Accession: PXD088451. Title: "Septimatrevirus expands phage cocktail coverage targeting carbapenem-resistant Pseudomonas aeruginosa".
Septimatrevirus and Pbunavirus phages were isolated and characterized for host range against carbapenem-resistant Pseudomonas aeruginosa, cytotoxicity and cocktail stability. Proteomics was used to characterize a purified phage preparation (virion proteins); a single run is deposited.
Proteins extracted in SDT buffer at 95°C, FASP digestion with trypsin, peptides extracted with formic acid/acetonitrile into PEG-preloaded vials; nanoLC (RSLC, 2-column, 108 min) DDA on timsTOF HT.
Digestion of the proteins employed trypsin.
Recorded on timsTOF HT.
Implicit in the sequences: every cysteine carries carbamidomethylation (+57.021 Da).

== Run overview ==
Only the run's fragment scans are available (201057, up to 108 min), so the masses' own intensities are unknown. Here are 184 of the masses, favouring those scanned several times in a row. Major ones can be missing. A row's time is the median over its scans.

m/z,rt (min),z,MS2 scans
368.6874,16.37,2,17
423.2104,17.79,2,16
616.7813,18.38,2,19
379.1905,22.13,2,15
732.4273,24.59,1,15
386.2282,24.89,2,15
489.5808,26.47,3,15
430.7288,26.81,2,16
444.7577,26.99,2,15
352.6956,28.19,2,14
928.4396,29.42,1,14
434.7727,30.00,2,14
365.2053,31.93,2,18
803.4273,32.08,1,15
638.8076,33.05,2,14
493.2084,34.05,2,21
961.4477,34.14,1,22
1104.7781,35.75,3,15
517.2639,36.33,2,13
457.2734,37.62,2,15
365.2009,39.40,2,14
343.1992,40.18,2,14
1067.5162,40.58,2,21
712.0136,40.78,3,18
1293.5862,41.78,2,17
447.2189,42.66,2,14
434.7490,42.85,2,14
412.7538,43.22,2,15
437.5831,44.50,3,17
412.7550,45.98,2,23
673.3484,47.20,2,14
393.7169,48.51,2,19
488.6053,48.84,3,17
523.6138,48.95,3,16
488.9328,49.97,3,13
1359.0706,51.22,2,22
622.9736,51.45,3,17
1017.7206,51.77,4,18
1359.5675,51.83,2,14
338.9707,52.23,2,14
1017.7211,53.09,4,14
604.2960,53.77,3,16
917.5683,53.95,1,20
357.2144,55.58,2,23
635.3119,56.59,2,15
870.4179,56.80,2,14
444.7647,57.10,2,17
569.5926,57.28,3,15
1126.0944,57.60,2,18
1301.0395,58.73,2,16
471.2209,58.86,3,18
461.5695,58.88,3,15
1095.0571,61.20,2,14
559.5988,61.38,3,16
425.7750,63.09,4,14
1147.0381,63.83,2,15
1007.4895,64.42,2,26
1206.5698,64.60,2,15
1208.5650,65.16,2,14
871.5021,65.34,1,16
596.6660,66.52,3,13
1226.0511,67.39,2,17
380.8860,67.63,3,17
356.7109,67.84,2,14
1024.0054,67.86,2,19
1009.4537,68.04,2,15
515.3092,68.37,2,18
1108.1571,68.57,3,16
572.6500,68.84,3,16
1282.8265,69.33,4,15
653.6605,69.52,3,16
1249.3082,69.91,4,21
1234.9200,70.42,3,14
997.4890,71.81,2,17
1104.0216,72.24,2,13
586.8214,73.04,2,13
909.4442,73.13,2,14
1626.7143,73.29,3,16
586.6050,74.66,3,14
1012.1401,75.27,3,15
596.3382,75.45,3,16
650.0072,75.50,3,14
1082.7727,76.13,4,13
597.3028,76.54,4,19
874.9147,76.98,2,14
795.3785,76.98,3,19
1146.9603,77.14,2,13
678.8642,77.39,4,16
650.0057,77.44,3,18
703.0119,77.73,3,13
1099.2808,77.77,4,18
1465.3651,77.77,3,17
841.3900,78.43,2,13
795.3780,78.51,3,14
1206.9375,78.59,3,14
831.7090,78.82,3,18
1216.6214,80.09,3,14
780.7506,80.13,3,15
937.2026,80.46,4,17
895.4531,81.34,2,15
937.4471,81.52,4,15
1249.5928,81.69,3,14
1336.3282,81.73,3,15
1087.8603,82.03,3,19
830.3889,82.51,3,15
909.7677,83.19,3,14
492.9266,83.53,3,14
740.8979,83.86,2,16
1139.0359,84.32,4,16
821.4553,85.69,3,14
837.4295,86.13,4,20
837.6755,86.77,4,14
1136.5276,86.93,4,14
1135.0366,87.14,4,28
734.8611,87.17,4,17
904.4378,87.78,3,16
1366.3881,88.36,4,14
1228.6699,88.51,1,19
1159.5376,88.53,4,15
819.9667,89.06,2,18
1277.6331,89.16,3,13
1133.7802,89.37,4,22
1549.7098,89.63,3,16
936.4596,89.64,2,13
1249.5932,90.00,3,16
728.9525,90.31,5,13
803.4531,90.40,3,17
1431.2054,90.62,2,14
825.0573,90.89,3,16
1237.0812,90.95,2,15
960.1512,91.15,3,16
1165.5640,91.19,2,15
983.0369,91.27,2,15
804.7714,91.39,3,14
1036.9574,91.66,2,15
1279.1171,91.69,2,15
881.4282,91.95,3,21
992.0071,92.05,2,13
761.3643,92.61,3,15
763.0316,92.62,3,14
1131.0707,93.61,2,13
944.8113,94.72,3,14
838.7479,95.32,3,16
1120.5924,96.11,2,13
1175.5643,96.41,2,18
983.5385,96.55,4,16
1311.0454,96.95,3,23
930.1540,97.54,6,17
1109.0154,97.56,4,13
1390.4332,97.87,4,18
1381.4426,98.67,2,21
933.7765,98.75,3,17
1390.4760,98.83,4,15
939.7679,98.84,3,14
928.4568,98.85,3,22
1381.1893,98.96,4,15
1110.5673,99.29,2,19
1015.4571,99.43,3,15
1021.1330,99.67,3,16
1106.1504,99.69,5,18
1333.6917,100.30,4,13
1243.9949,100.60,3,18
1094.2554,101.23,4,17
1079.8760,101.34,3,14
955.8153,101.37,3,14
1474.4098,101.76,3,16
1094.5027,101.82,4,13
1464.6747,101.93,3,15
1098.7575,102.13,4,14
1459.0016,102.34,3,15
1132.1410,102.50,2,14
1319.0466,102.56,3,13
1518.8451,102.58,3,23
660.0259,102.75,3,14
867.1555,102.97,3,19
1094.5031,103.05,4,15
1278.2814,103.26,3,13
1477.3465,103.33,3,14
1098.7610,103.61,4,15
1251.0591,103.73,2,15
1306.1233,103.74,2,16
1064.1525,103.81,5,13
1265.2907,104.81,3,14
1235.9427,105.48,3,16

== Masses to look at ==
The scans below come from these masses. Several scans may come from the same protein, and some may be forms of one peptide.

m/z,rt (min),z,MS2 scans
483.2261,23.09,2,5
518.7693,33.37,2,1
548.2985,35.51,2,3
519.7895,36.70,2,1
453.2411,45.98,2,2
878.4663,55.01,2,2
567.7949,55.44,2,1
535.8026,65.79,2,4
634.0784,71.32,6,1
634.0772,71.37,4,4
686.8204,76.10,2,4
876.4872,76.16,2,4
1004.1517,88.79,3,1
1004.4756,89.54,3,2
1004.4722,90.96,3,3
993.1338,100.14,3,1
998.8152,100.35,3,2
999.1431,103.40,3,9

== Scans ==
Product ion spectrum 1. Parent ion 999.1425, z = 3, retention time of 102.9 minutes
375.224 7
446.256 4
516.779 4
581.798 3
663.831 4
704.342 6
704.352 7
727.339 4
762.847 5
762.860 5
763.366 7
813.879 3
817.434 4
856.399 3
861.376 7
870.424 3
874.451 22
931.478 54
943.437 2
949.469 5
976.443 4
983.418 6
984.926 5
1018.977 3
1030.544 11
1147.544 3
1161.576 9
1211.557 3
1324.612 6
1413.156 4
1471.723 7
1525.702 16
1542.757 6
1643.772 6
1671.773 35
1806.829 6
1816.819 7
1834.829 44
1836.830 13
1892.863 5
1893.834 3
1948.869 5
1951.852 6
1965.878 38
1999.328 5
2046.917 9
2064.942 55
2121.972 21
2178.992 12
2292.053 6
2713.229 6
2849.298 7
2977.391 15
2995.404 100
Annotation: y3 (375.224), y4 (446.256), y6 (704.342), b13++ (727.339), b14++ (762.847), y14-NH3++ (763.366), y7 (817.434), y8 (874.451), y9 (931.478), y10 (1030.544), y11 (1161.576), y25++ (1413.156), y13 (1471.723), y14-NH3 (1525.702), y14 (1542.757), a15 (1643.772), b15 (1671.773), a16 (1806.829), b16-H2O (1816.819), b16 (1834.829), b17-NH3 (1948.869), b17 (1965.878), b18-H2O (2046.917), b18 (2064.942), b19 (2121.972), b20 (2178.992), b21 (2292.053), b26 (2849.298), precursor (2995.404)
Candidate peptides:
1) GILN[+0.9840]GDYDHLPEQAFYMVGGIEEAVEK [95%]

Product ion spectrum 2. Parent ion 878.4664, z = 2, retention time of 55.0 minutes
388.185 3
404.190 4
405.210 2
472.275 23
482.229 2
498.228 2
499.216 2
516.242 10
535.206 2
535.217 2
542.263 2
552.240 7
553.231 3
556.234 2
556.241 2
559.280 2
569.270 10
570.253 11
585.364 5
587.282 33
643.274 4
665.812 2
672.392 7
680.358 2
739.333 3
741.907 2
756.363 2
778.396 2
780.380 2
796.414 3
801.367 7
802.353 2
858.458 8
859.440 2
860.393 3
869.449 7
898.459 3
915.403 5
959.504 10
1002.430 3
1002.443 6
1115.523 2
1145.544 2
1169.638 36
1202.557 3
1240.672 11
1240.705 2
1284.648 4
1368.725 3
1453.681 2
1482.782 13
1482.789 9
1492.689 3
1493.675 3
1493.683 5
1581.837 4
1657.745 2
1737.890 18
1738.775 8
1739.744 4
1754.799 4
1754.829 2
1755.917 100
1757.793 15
Annotation: b4 (388.185), y4 (472.275), b5-H2O (498.228), b5-NH3 (499.216), b5 (516.242), a6 (559.280), b6-H2O (569.270), b6-NH3 (570.253), y5 (585.364), b6 (587.282), y6 (672.392), y14++ (741.907), b8-NH3 (780.380), y8 (858.458), precursor-H2O++ (869.449), b9 (898.459), y9 (959.504), y11 (1169.638), y12 (1240.672), b13 (1284.648), y13 (1368.725), y14 (1482.782), y15 (1581.837), precursor (1755.917)
Candidate peptides:
1) SSVNQAPITGESLPVEK [99%]

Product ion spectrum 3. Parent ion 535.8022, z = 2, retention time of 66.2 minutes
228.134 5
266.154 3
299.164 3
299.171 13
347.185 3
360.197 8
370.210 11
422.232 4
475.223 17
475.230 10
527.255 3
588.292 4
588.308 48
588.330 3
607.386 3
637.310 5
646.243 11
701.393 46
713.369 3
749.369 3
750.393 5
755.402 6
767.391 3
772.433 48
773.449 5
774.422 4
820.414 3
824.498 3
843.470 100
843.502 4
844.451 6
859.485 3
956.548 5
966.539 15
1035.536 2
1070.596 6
Annotation: b2 (228.134), b3 (299.171), y3 (360.197), b4 (370.210), y8++ (422.232), y4 (475.223), y5 (588.308), y6 (701.393), y7-NH3 (755.402), y7 (772.433), y8 (843.470), y9 (956.548), precursor (1070.596)
Candidate peptides:
1) NLAALLDANR [75%]

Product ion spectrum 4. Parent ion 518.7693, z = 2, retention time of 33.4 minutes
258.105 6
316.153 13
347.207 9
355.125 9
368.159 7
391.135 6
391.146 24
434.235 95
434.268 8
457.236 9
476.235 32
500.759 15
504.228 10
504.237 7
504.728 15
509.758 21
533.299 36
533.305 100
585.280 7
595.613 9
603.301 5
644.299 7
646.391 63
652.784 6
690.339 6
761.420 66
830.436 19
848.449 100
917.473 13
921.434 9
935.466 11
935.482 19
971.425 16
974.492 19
Annotation: b3-H2O (258.105), internal SDL (316.153), y3 (347.207), b4 (391.146), y4 (434.235), a5 (476.235), b5 (504.228), precursor-H2O++ (509.758), y5 (533.305), b6-H2O (585.280), b6 (603.301), y6 (646.391), b7 (690.339), y7 (761.420), y8-H2O (830.436), y8 (848.449), y9-H2O (917.473), y9 (935.482)
Candidate peptides:
1) TSSDLVSATR [99%]

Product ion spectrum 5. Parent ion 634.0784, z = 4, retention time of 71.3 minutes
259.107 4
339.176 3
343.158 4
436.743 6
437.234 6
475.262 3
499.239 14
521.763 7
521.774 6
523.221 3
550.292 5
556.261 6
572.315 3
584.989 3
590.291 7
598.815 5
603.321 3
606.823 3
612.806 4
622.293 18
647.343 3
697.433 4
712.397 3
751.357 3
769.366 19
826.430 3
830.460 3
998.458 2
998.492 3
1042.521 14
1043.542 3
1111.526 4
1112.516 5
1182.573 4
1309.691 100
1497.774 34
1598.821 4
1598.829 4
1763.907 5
Annotation: y12+++ (437.234), y4 (475.262), b9++ (499.239), y9++ (521.763), b5 (523.221), b10++ (556.261), y5 (603.321), y11++ (606.823), b11++ (612.806), b6 (622.293), b7-H2O (751.357), b7 (769.366), y15++ (826.430), y7 (830.460), y9 (1042.521), b10 (1111.526), y12 (1309.691)
Candidate peptides:
1) AGQHEVFIDNLPGLPDNLQGDRK [99%]

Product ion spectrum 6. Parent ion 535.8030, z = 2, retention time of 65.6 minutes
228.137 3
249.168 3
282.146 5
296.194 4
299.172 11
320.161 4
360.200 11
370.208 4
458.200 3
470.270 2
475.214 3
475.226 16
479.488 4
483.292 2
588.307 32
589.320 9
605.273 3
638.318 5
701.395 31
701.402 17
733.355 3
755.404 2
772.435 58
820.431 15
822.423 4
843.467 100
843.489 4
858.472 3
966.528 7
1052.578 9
Annotation: b2 (228.137), b3-NH3 (282.146), b3 (299.172), y3 (360.200), b4 (370.208), y4-NH3 (458.200), y9-NH3++ (470.270), y4 (475.226), b5 (483.292), y5 (588.307), y6 (701.395), y7-NH3 (755.404), y7 (772.435), y8 (843.467)
Candidate peptides:
1) NLAALLDANR [75%]

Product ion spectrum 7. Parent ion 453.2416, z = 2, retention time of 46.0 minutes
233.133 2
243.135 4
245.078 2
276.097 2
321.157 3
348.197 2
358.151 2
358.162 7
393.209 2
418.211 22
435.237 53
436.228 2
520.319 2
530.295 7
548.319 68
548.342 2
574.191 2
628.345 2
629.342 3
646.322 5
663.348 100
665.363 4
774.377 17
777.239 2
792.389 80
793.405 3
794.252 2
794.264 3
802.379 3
Annotation: b2 (243.135), internal ED (245.078), y2-NH3 (321.157), b3 (358.162), y3-NH3 (418.211), y3 (435.237), y4 (548.319), y5-NH3 (646.322), y5 (663.348), y6-H2O (774.377), y6 (792.389)
Candidate peptides:
1) LEDLPYR [98%]

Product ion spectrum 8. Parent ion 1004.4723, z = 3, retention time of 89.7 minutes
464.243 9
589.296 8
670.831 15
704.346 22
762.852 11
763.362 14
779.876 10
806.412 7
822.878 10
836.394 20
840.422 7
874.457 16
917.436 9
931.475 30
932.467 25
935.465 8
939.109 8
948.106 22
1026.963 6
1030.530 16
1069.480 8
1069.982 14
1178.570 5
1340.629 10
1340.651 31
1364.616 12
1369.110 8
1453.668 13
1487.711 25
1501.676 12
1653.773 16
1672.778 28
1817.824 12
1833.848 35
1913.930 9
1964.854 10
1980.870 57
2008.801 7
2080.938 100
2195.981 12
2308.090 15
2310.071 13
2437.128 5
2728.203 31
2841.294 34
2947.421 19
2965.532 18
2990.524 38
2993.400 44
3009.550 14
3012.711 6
Relative to scan 1, this peptide measures about 15.99 Da heavier. The peaks in common include that scan's b14++, y6, y8, y9 and y10. Moved by the same mass: that scan's b18 to 2080.938, b21 to 2308.090, y13 to 1487.711.
Annotation: y11++ (589.296), y12++ (670.831), y6 (704.346), b14++ (762.852), y14++ (779.876), b15++ (836.394), y8 (874.457), y9 (931.475), y10 (1030.530), b19++ (1069.480), b19++ M+1 (1069.982), b11-H2O (1178.570), y12 (1340.651), y24++ (1364.616), b13 (1453.668), y13 (1487.711), b15-H2O (1653.773), b16-NH3 (1817.824), b17-NH3 (1964.854), b18 (2080.938), b21 (2308.090), b22 (2437.128), y24 (2728.203), y25 (2841.294)
Candidate peptides:
1) GILN[+0.9840]GDYDHLPEQAFYM[+15.9949]VGGIEEAVEK [75%]

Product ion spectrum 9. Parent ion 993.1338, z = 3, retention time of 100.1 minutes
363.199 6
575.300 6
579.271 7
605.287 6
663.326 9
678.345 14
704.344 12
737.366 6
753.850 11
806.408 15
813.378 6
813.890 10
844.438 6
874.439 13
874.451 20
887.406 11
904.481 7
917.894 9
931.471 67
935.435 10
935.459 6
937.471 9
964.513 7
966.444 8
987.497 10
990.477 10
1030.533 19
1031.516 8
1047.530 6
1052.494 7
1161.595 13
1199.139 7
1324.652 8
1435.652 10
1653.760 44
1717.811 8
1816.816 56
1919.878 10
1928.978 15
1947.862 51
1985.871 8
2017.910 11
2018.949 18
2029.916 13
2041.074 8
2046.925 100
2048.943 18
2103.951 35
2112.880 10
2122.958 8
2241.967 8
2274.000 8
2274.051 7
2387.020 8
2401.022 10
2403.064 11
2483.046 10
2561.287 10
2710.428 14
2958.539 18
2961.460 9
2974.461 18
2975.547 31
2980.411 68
Annotation: b4-H2O (363.199), y5 (575.300), y6 (704.344), b14++ (753.850), y8 (874.451), y9 (931.471), y10 (1030.533), b19++ (1052.494), y11 (1161.595), y12 (1324.652), b13 (1435.652), b15 (1653.760), b16 (1816.816), b17 (1947.862), b18-NH3 (2029.916), b18 (2046.925), b19 (2103.951), b21 (2274.051), b22 (2403.064)
Candidate peptides:
1) GILN[-17.0265]GDYDHLPEQAFYMVGGIEEAVEK [35%]

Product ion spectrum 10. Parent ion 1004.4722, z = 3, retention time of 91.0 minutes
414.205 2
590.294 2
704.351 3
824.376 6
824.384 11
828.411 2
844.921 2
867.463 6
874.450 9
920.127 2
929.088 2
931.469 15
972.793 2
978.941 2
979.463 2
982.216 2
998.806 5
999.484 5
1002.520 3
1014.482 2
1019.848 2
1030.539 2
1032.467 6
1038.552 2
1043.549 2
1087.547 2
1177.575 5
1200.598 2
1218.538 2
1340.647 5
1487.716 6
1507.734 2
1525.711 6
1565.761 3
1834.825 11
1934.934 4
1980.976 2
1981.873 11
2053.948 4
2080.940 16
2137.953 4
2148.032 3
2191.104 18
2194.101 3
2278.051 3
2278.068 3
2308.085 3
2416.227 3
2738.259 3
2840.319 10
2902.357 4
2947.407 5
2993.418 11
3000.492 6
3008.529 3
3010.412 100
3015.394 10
Compared with scan 1, this peptide measures about 15.99 Da heavier. The peaks in common include scan 1's b16, y6, y8, y9 and y10. Moved by the same mass: that scan's b17 to 1981.873, b18 to 2080.940, b19 to 2137.953, b21 to 2308.085, y11 to 1177.575.
Annotation: y6 (704.351), y8 (874.450), y9 (931.469), precursor-NH3+++ (998.806), y10 (1030.539), b18-NH3++ (1032.467), y11 (1177.575), y12 (1340.647), y13 (1487.716), b16 (1834.825), b17 (1981.873), b18 (2080.940), b19 (2137.953), y20 (2278.068), b21 (2308.085)
Candidate peptides:
1) GILN[+0.9840]GDYDHLPEQAFYM[+15.9949]VGGIEEAVEK [75%]

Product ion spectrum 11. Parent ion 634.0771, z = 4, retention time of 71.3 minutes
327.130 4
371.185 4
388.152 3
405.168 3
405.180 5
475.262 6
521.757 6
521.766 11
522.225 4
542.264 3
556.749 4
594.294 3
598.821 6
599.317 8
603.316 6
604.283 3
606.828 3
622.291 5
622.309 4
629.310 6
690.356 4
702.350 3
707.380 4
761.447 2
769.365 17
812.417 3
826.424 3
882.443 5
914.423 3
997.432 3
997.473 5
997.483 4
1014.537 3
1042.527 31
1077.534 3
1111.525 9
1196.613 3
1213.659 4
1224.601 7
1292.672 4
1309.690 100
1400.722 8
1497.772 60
The same precursor as scan 5 and at about the same time. The peaks in common include that scan's b10, y4, y5, y9, y9++, y11++, y12 and y15++.
Annotation: internal PDN (327.130), y4 (475.262), y9++ (521.766), y5 (603.316), b6-H2O (604.283), y11++ (606.828), b6 (622.291), b7 (769.365), y15++ (826.424), b8 (882.443), b9 (997.473), y9 (1042.527), b10 (1111.525), a11 (1196.613), b11 (1224.601), y12-NH3 (1292.672), y12 (1309.690)
Candidate peptides:
1) AGQHEVFIDNLPGLPDNLQGDRK [90%]

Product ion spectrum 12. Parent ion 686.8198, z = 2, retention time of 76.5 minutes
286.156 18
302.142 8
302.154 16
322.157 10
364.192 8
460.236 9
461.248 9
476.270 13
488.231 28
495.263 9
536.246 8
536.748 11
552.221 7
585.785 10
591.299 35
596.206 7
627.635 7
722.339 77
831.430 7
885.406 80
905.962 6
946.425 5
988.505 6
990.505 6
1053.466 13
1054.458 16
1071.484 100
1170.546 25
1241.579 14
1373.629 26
Annotation: internal VW (286.156), b3 (302.154), a4 (460.236), y4 (476.270), b4 (488.231), y8++ (536.246), y9++ (585.785), y5 (591.299), y6 (722.339), y7 (885.406), y8-H2O (1053.466), y8-NH3 (1054.458), y8 (1071.484), y9 (1170.546), y10 (1241.579)
Candidate peptides:
1) MAVWYMDIDTK [99%]

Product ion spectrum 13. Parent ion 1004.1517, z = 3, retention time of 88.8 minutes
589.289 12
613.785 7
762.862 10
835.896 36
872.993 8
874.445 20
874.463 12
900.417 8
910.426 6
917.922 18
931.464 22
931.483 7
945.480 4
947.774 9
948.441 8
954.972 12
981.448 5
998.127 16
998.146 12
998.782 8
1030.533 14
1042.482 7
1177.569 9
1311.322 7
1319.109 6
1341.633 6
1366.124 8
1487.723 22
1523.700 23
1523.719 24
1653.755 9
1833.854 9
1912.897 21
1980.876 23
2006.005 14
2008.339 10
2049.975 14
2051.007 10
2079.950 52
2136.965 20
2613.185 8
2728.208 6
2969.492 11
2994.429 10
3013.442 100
Compared with scan 1, the neutral mass is about 15.03 Da heavier. Recurring here: scan 1's y8, y9 and y10. Shifted by that mass: that scan's b17 to 1980.876, b18 to 2079.950, b19 to 2136.965.
Annotation: y11++ (589.289), b15++ (835.896), y8 (874.445), y9 (931.464), y17-NH3++ (948.441), precursor-H2O+++ (998.146), y10 (1030.533), y11 (1177.569), y13 (1487.723), b14 (1523.719), b15-NH3 (1653.755), b16 (1833.854), y17 (1912.897), b17 (1980.876), b18 (2079.950), b19 (2136.965), y23 (2613.185)
Candidate peptides:
1) GILNGDYDHLPEQAFYM[+15.9949]VGGIEEAVEK [90%]

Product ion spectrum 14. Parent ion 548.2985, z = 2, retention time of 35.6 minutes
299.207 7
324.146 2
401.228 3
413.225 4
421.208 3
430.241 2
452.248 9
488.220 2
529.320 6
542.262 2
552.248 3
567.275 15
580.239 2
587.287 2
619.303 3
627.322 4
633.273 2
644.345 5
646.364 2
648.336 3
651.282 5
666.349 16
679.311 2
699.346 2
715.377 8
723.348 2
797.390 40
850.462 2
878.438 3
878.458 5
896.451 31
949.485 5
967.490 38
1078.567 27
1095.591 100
Annotation: b3 (299.207), b4-NH3 (413.225), b4 (430.241), y4 (452.248), b5 (529.320), y5 (567.275), b6-NH3 (627.322), b6 (644.345), y6-H2O (648.336), y6 (666.349), b7 (715.377), y7 (797.390), b8 (878.438), y8 (896.451), b9 (949.485), y9 (967.490), precursor (1095.591)
Candidate peptides:
1) KAVMVDAYAK [99%]

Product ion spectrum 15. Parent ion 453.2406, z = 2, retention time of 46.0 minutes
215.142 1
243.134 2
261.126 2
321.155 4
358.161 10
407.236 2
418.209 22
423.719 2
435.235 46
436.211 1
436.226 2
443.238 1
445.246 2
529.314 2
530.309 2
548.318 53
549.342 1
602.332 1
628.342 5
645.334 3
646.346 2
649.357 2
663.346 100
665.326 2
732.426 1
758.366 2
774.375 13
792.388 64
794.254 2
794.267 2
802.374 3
Same precursor as scan 7 and at about the same time. Recurring here: that scan's b2, b3, y3, y4, y5 and y6.
Annotation: a2 (215.142), b2 (243.134), y2-NH3 (321.155), b3 (358.161), y3-NH3 (418.209), y3 (435.235), y4-H2O (530.309), y4 (548.318), y5-H2O (645.334), y5 (663.346), y6-H2O (774.375), y6 (792.388)
Candidate peptides:
1) LEDLPYR [98%]

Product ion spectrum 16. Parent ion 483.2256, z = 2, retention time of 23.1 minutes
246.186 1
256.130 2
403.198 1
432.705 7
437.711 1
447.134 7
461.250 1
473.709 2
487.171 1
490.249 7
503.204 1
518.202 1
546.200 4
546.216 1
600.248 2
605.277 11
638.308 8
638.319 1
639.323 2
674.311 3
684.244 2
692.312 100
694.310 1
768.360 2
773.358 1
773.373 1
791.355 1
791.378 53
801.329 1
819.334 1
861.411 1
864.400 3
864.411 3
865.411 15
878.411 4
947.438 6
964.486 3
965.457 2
Annotation: y2 (246.186), b3-H2O (256.130), internal SDDE (447.134), y4 (490.249), y5 (605.277), y6-H2O (674.311), y6 (692.312), y7-H2O (773.373), y7 (791.378), b8-H2O (801.329), b8 (819.334), y8 (878.411)
Candidate peptides:
1) SSVSDDEVK [99%]

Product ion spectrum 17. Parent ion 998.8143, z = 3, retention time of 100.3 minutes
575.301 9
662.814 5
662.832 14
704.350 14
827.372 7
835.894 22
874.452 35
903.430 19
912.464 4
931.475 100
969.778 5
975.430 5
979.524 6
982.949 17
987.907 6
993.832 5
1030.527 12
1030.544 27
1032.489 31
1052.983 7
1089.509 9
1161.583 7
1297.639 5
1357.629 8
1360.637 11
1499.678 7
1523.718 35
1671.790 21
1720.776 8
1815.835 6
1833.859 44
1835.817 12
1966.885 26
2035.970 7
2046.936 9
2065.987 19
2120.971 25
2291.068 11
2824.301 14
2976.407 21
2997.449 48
Compared with scan 1, the neutral mass is about 0.98 Da lighter. The peaks in common include scan 1's y6, y8, y9, y10 and y11. Moved by the same mass: that scan's b16 to 1833.859, b19 to 2120.971, b21 to 2291.068.
Annotation: y5 (575.301), b12++ (662.814), y12++ (662.832), y6 (704.350), b15-NH3++ (827.372), b15++ (835.894), y8 (874.452), y9 (931.475), b17++ (982.949), y10 (1030.544), b18++ (1032.489), b20++ (1089.509), y11 (1161.583), b14 (1523.718), b16-H2O (1815.835), b16 (1833.859), b18-NH3 (2046.936), b19 (2120.971), b21 (2291.068), y25 (2824.301)
Candidate peptides:
1) GILNGDYDHLPEQAFYMVGGIEEAVEK [90%]

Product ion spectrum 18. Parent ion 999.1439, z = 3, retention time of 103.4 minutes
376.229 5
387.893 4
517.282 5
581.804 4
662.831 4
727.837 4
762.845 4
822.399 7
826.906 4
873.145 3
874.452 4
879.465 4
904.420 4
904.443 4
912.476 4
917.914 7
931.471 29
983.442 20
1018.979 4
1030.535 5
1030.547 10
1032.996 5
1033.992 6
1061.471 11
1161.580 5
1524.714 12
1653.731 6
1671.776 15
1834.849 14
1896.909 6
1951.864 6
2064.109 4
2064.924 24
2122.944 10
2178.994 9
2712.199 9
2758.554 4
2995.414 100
Same precursor as scan 1. Shared peaks include that scan's b15, b16, b18, b20, y8, y9, y10 and y11.
Annotation: y12++ (662.831), y13-NH3++ (727.837), b14++ (762.845), y15-H2O++ (826.906), y8 (874.452), b16++ (917.914), y9 (931.471), b17++ (983.442), y10 (1030.547), b19++ (1061.471), y11 (1161.580), b14 (1524.714), b15-H2O (1653.731), b15 (1671.776), b16 (1834.849), y17 (1896.909), b18 (2064.924), b20 (2178.994), y24 (2712.199), precursor (2995.414)
Candidate peptides:
1) GILN[+0.9840]GDYDHLPEQAFYMVGGIEEAVEK [90%]

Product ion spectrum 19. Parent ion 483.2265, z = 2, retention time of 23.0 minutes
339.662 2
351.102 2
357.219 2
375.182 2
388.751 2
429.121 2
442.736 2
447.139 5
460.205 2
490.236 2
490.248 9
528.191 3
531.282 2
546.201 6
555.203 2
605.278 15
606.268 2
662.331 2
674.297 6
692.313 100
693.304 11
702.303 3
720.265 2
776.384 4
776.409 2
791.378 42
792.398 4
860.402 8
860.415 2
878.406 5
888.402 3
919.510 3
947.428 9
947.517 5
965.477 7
The same precursor as scan 16 and at about the same time. Shared peaks include that scan's y4, y5, y6, y7 and y8.
Annotation: y3-H2O (357.219), y4 (490.248), y5 (605.278), y6-H2O (674.297), y6 (692.313), b7 (720.265), y7 (791.378), y8-H2O (860.402), y8 (878.406)
Candidate peptides:
1) SSVSDDEVK [99%]

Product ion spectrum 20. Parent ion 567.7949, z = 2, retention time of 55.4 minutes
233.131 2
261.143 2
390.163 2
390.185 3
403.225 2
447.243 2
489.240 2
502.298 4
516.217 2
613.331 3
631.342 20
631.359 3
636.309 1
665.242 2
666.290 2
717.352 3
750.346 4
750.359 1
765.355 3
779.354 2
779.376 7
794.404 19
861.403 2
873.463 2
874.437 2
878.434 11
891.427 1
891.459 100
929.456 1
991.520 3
Annotation: internal PYE (390.163), y3 (403.225), y4 (502.298), y5-H2O (613.331), y5 (631.342), y6 (794.404), y7-NH3 (874.437), y7 (891.459)
Candidate peptides:
1) SGVPYEVLDR [99%]

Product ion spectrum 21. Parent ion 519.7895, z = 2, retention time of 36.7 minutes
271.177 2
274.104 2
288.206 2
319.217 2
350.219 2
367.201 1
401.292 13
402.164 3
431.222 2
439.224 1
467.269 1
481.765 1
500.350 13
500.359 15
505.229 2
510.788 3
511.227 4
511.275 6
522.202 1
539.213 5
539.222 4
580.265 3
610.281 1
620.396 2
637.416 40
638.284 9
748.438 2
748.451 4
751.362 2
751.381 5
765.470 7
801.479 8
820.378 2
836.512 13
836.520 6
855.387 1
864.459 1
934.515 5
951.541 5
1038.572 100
Annotation: y2-NH3 (271.177), b3 (274.104), y2 (288.206), y5++ (319.217), internal HVL (350.219), y3 (401.292), b4 (402.164), y8-H2O++ (467.269), y4 (500.359), precursor-H2O++ (510.788), a5 (511.227), precursor-NH3++ (511.275), b5-NH3 (522.202), b5 (539.222), y5-NH3 (620.396), y5 (637.416), b6 (638.284), y6-NH3 (748.451), b7 (751.381), y6 (765.470), y7 (836.512), b8 (864.459), y8-NH3 (934.515), y8 (951.541), precursor (1038.572)
Candidate peptides:
1) SDAQHVLLR [99%]

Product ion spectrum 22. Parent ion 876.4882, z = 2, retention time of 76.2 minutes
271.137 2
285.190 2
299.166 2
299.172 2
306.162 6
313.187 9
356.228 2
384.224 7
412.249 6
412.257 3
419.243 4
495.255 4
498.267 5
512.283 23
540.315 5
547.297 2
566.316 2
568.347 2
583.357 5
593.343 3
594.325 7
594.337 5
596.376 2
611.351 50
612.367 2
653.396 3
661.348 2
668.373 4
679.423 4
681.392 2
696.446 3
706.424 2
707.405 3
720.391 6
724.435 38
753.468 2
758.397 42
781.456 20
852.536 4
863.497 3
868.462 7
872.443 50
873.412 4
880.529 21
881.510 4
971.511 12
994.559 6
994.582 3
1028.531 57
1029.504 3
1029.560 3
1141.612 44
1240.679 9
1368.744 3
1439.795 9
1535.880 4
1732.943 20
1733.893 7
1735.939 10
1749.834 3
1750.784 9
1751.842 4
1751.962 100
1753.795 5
Annotation: none
Candidate peptides: no reliable match

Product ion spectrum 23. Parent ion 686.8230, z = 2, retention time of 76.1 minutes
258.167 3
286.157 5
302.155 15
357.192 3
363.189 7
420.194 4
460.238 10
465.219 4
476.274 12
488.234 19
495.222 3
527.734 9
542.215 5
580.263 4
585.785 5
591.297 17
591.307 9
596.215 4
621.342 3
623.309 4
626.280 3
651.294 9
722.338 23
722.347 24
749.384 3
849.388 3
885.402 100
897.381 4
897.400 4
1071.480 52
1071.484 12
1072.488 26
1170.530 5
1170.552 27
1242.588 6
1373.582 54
Same precursor as scan 12 and at about the same time. The peaks in common include that scan's b4, y4, y5, y6, y7, y8, y9 and y9++.
Annotation: internal VW (286.157), b3 (302.155), internal AVW (357.192), y3 (363.189), a4 (460.238), y4 (476.274), b4 (488.234), y8-NH3++ (527.734), internal VWYM (580.263), y9++ (585.785), y5 (591.297), internal WYMD (596.215), b5 (651.294), y6 (722.338), y7 (885.402), b7 (897.381), y8 (1071.480), y8 M+1 (1072.488), y9 (1170.552)
Candidate peptides:
1) MAVWYMDIDTK [99%]

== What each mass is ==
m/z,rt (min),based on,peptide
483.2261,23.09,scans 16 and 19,SSVSDDEVK
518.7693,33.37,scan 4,TSSDLVSATR
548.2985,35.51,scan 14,KAVMVDAYAK
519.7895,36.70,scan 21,SDAQHVLLR
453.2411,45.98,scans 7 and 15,LEDLPYR
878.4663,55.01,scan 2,SSVNQAPITGESLPVEK
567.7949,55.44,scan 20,SGVPYEVLDR
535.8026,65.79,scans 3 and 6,NLAALLDANR (uncertain)
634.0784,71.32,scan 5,AGQHEVFIDNLPGLPDNLQGDRK
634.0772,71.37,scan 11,AGQHEVFIDNLPGLPDNLQGDRK
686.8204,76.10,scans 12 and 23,MAVWYMDIDTK
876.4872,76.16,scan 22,unassigned
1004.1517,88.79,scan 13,GILNGDYDHLPEQAFYM[+15.9949]VGGIEEAVEK
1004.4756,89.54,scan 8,GILN[+0.9840]GDYDHLPEQAFYM[+15.9949]VGGIEEAVEK (uncertain)
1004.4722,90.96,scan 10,GILN[+0.9840]GDYDHLPEQAFYM[+15.9949]VGGIEEAVEK (uncertain)
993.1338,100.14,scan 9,GILN[-17.0265]GDYDHLPEQAFYMVGGIEEAVEK (only a guess)
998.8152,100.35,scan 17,GILNGDYDHLPEQAFYMVGGIEEAVEK
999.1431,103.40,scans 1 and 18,GILN[+0.9840]GDYDHLPEQAFYMVGGIEEAVEK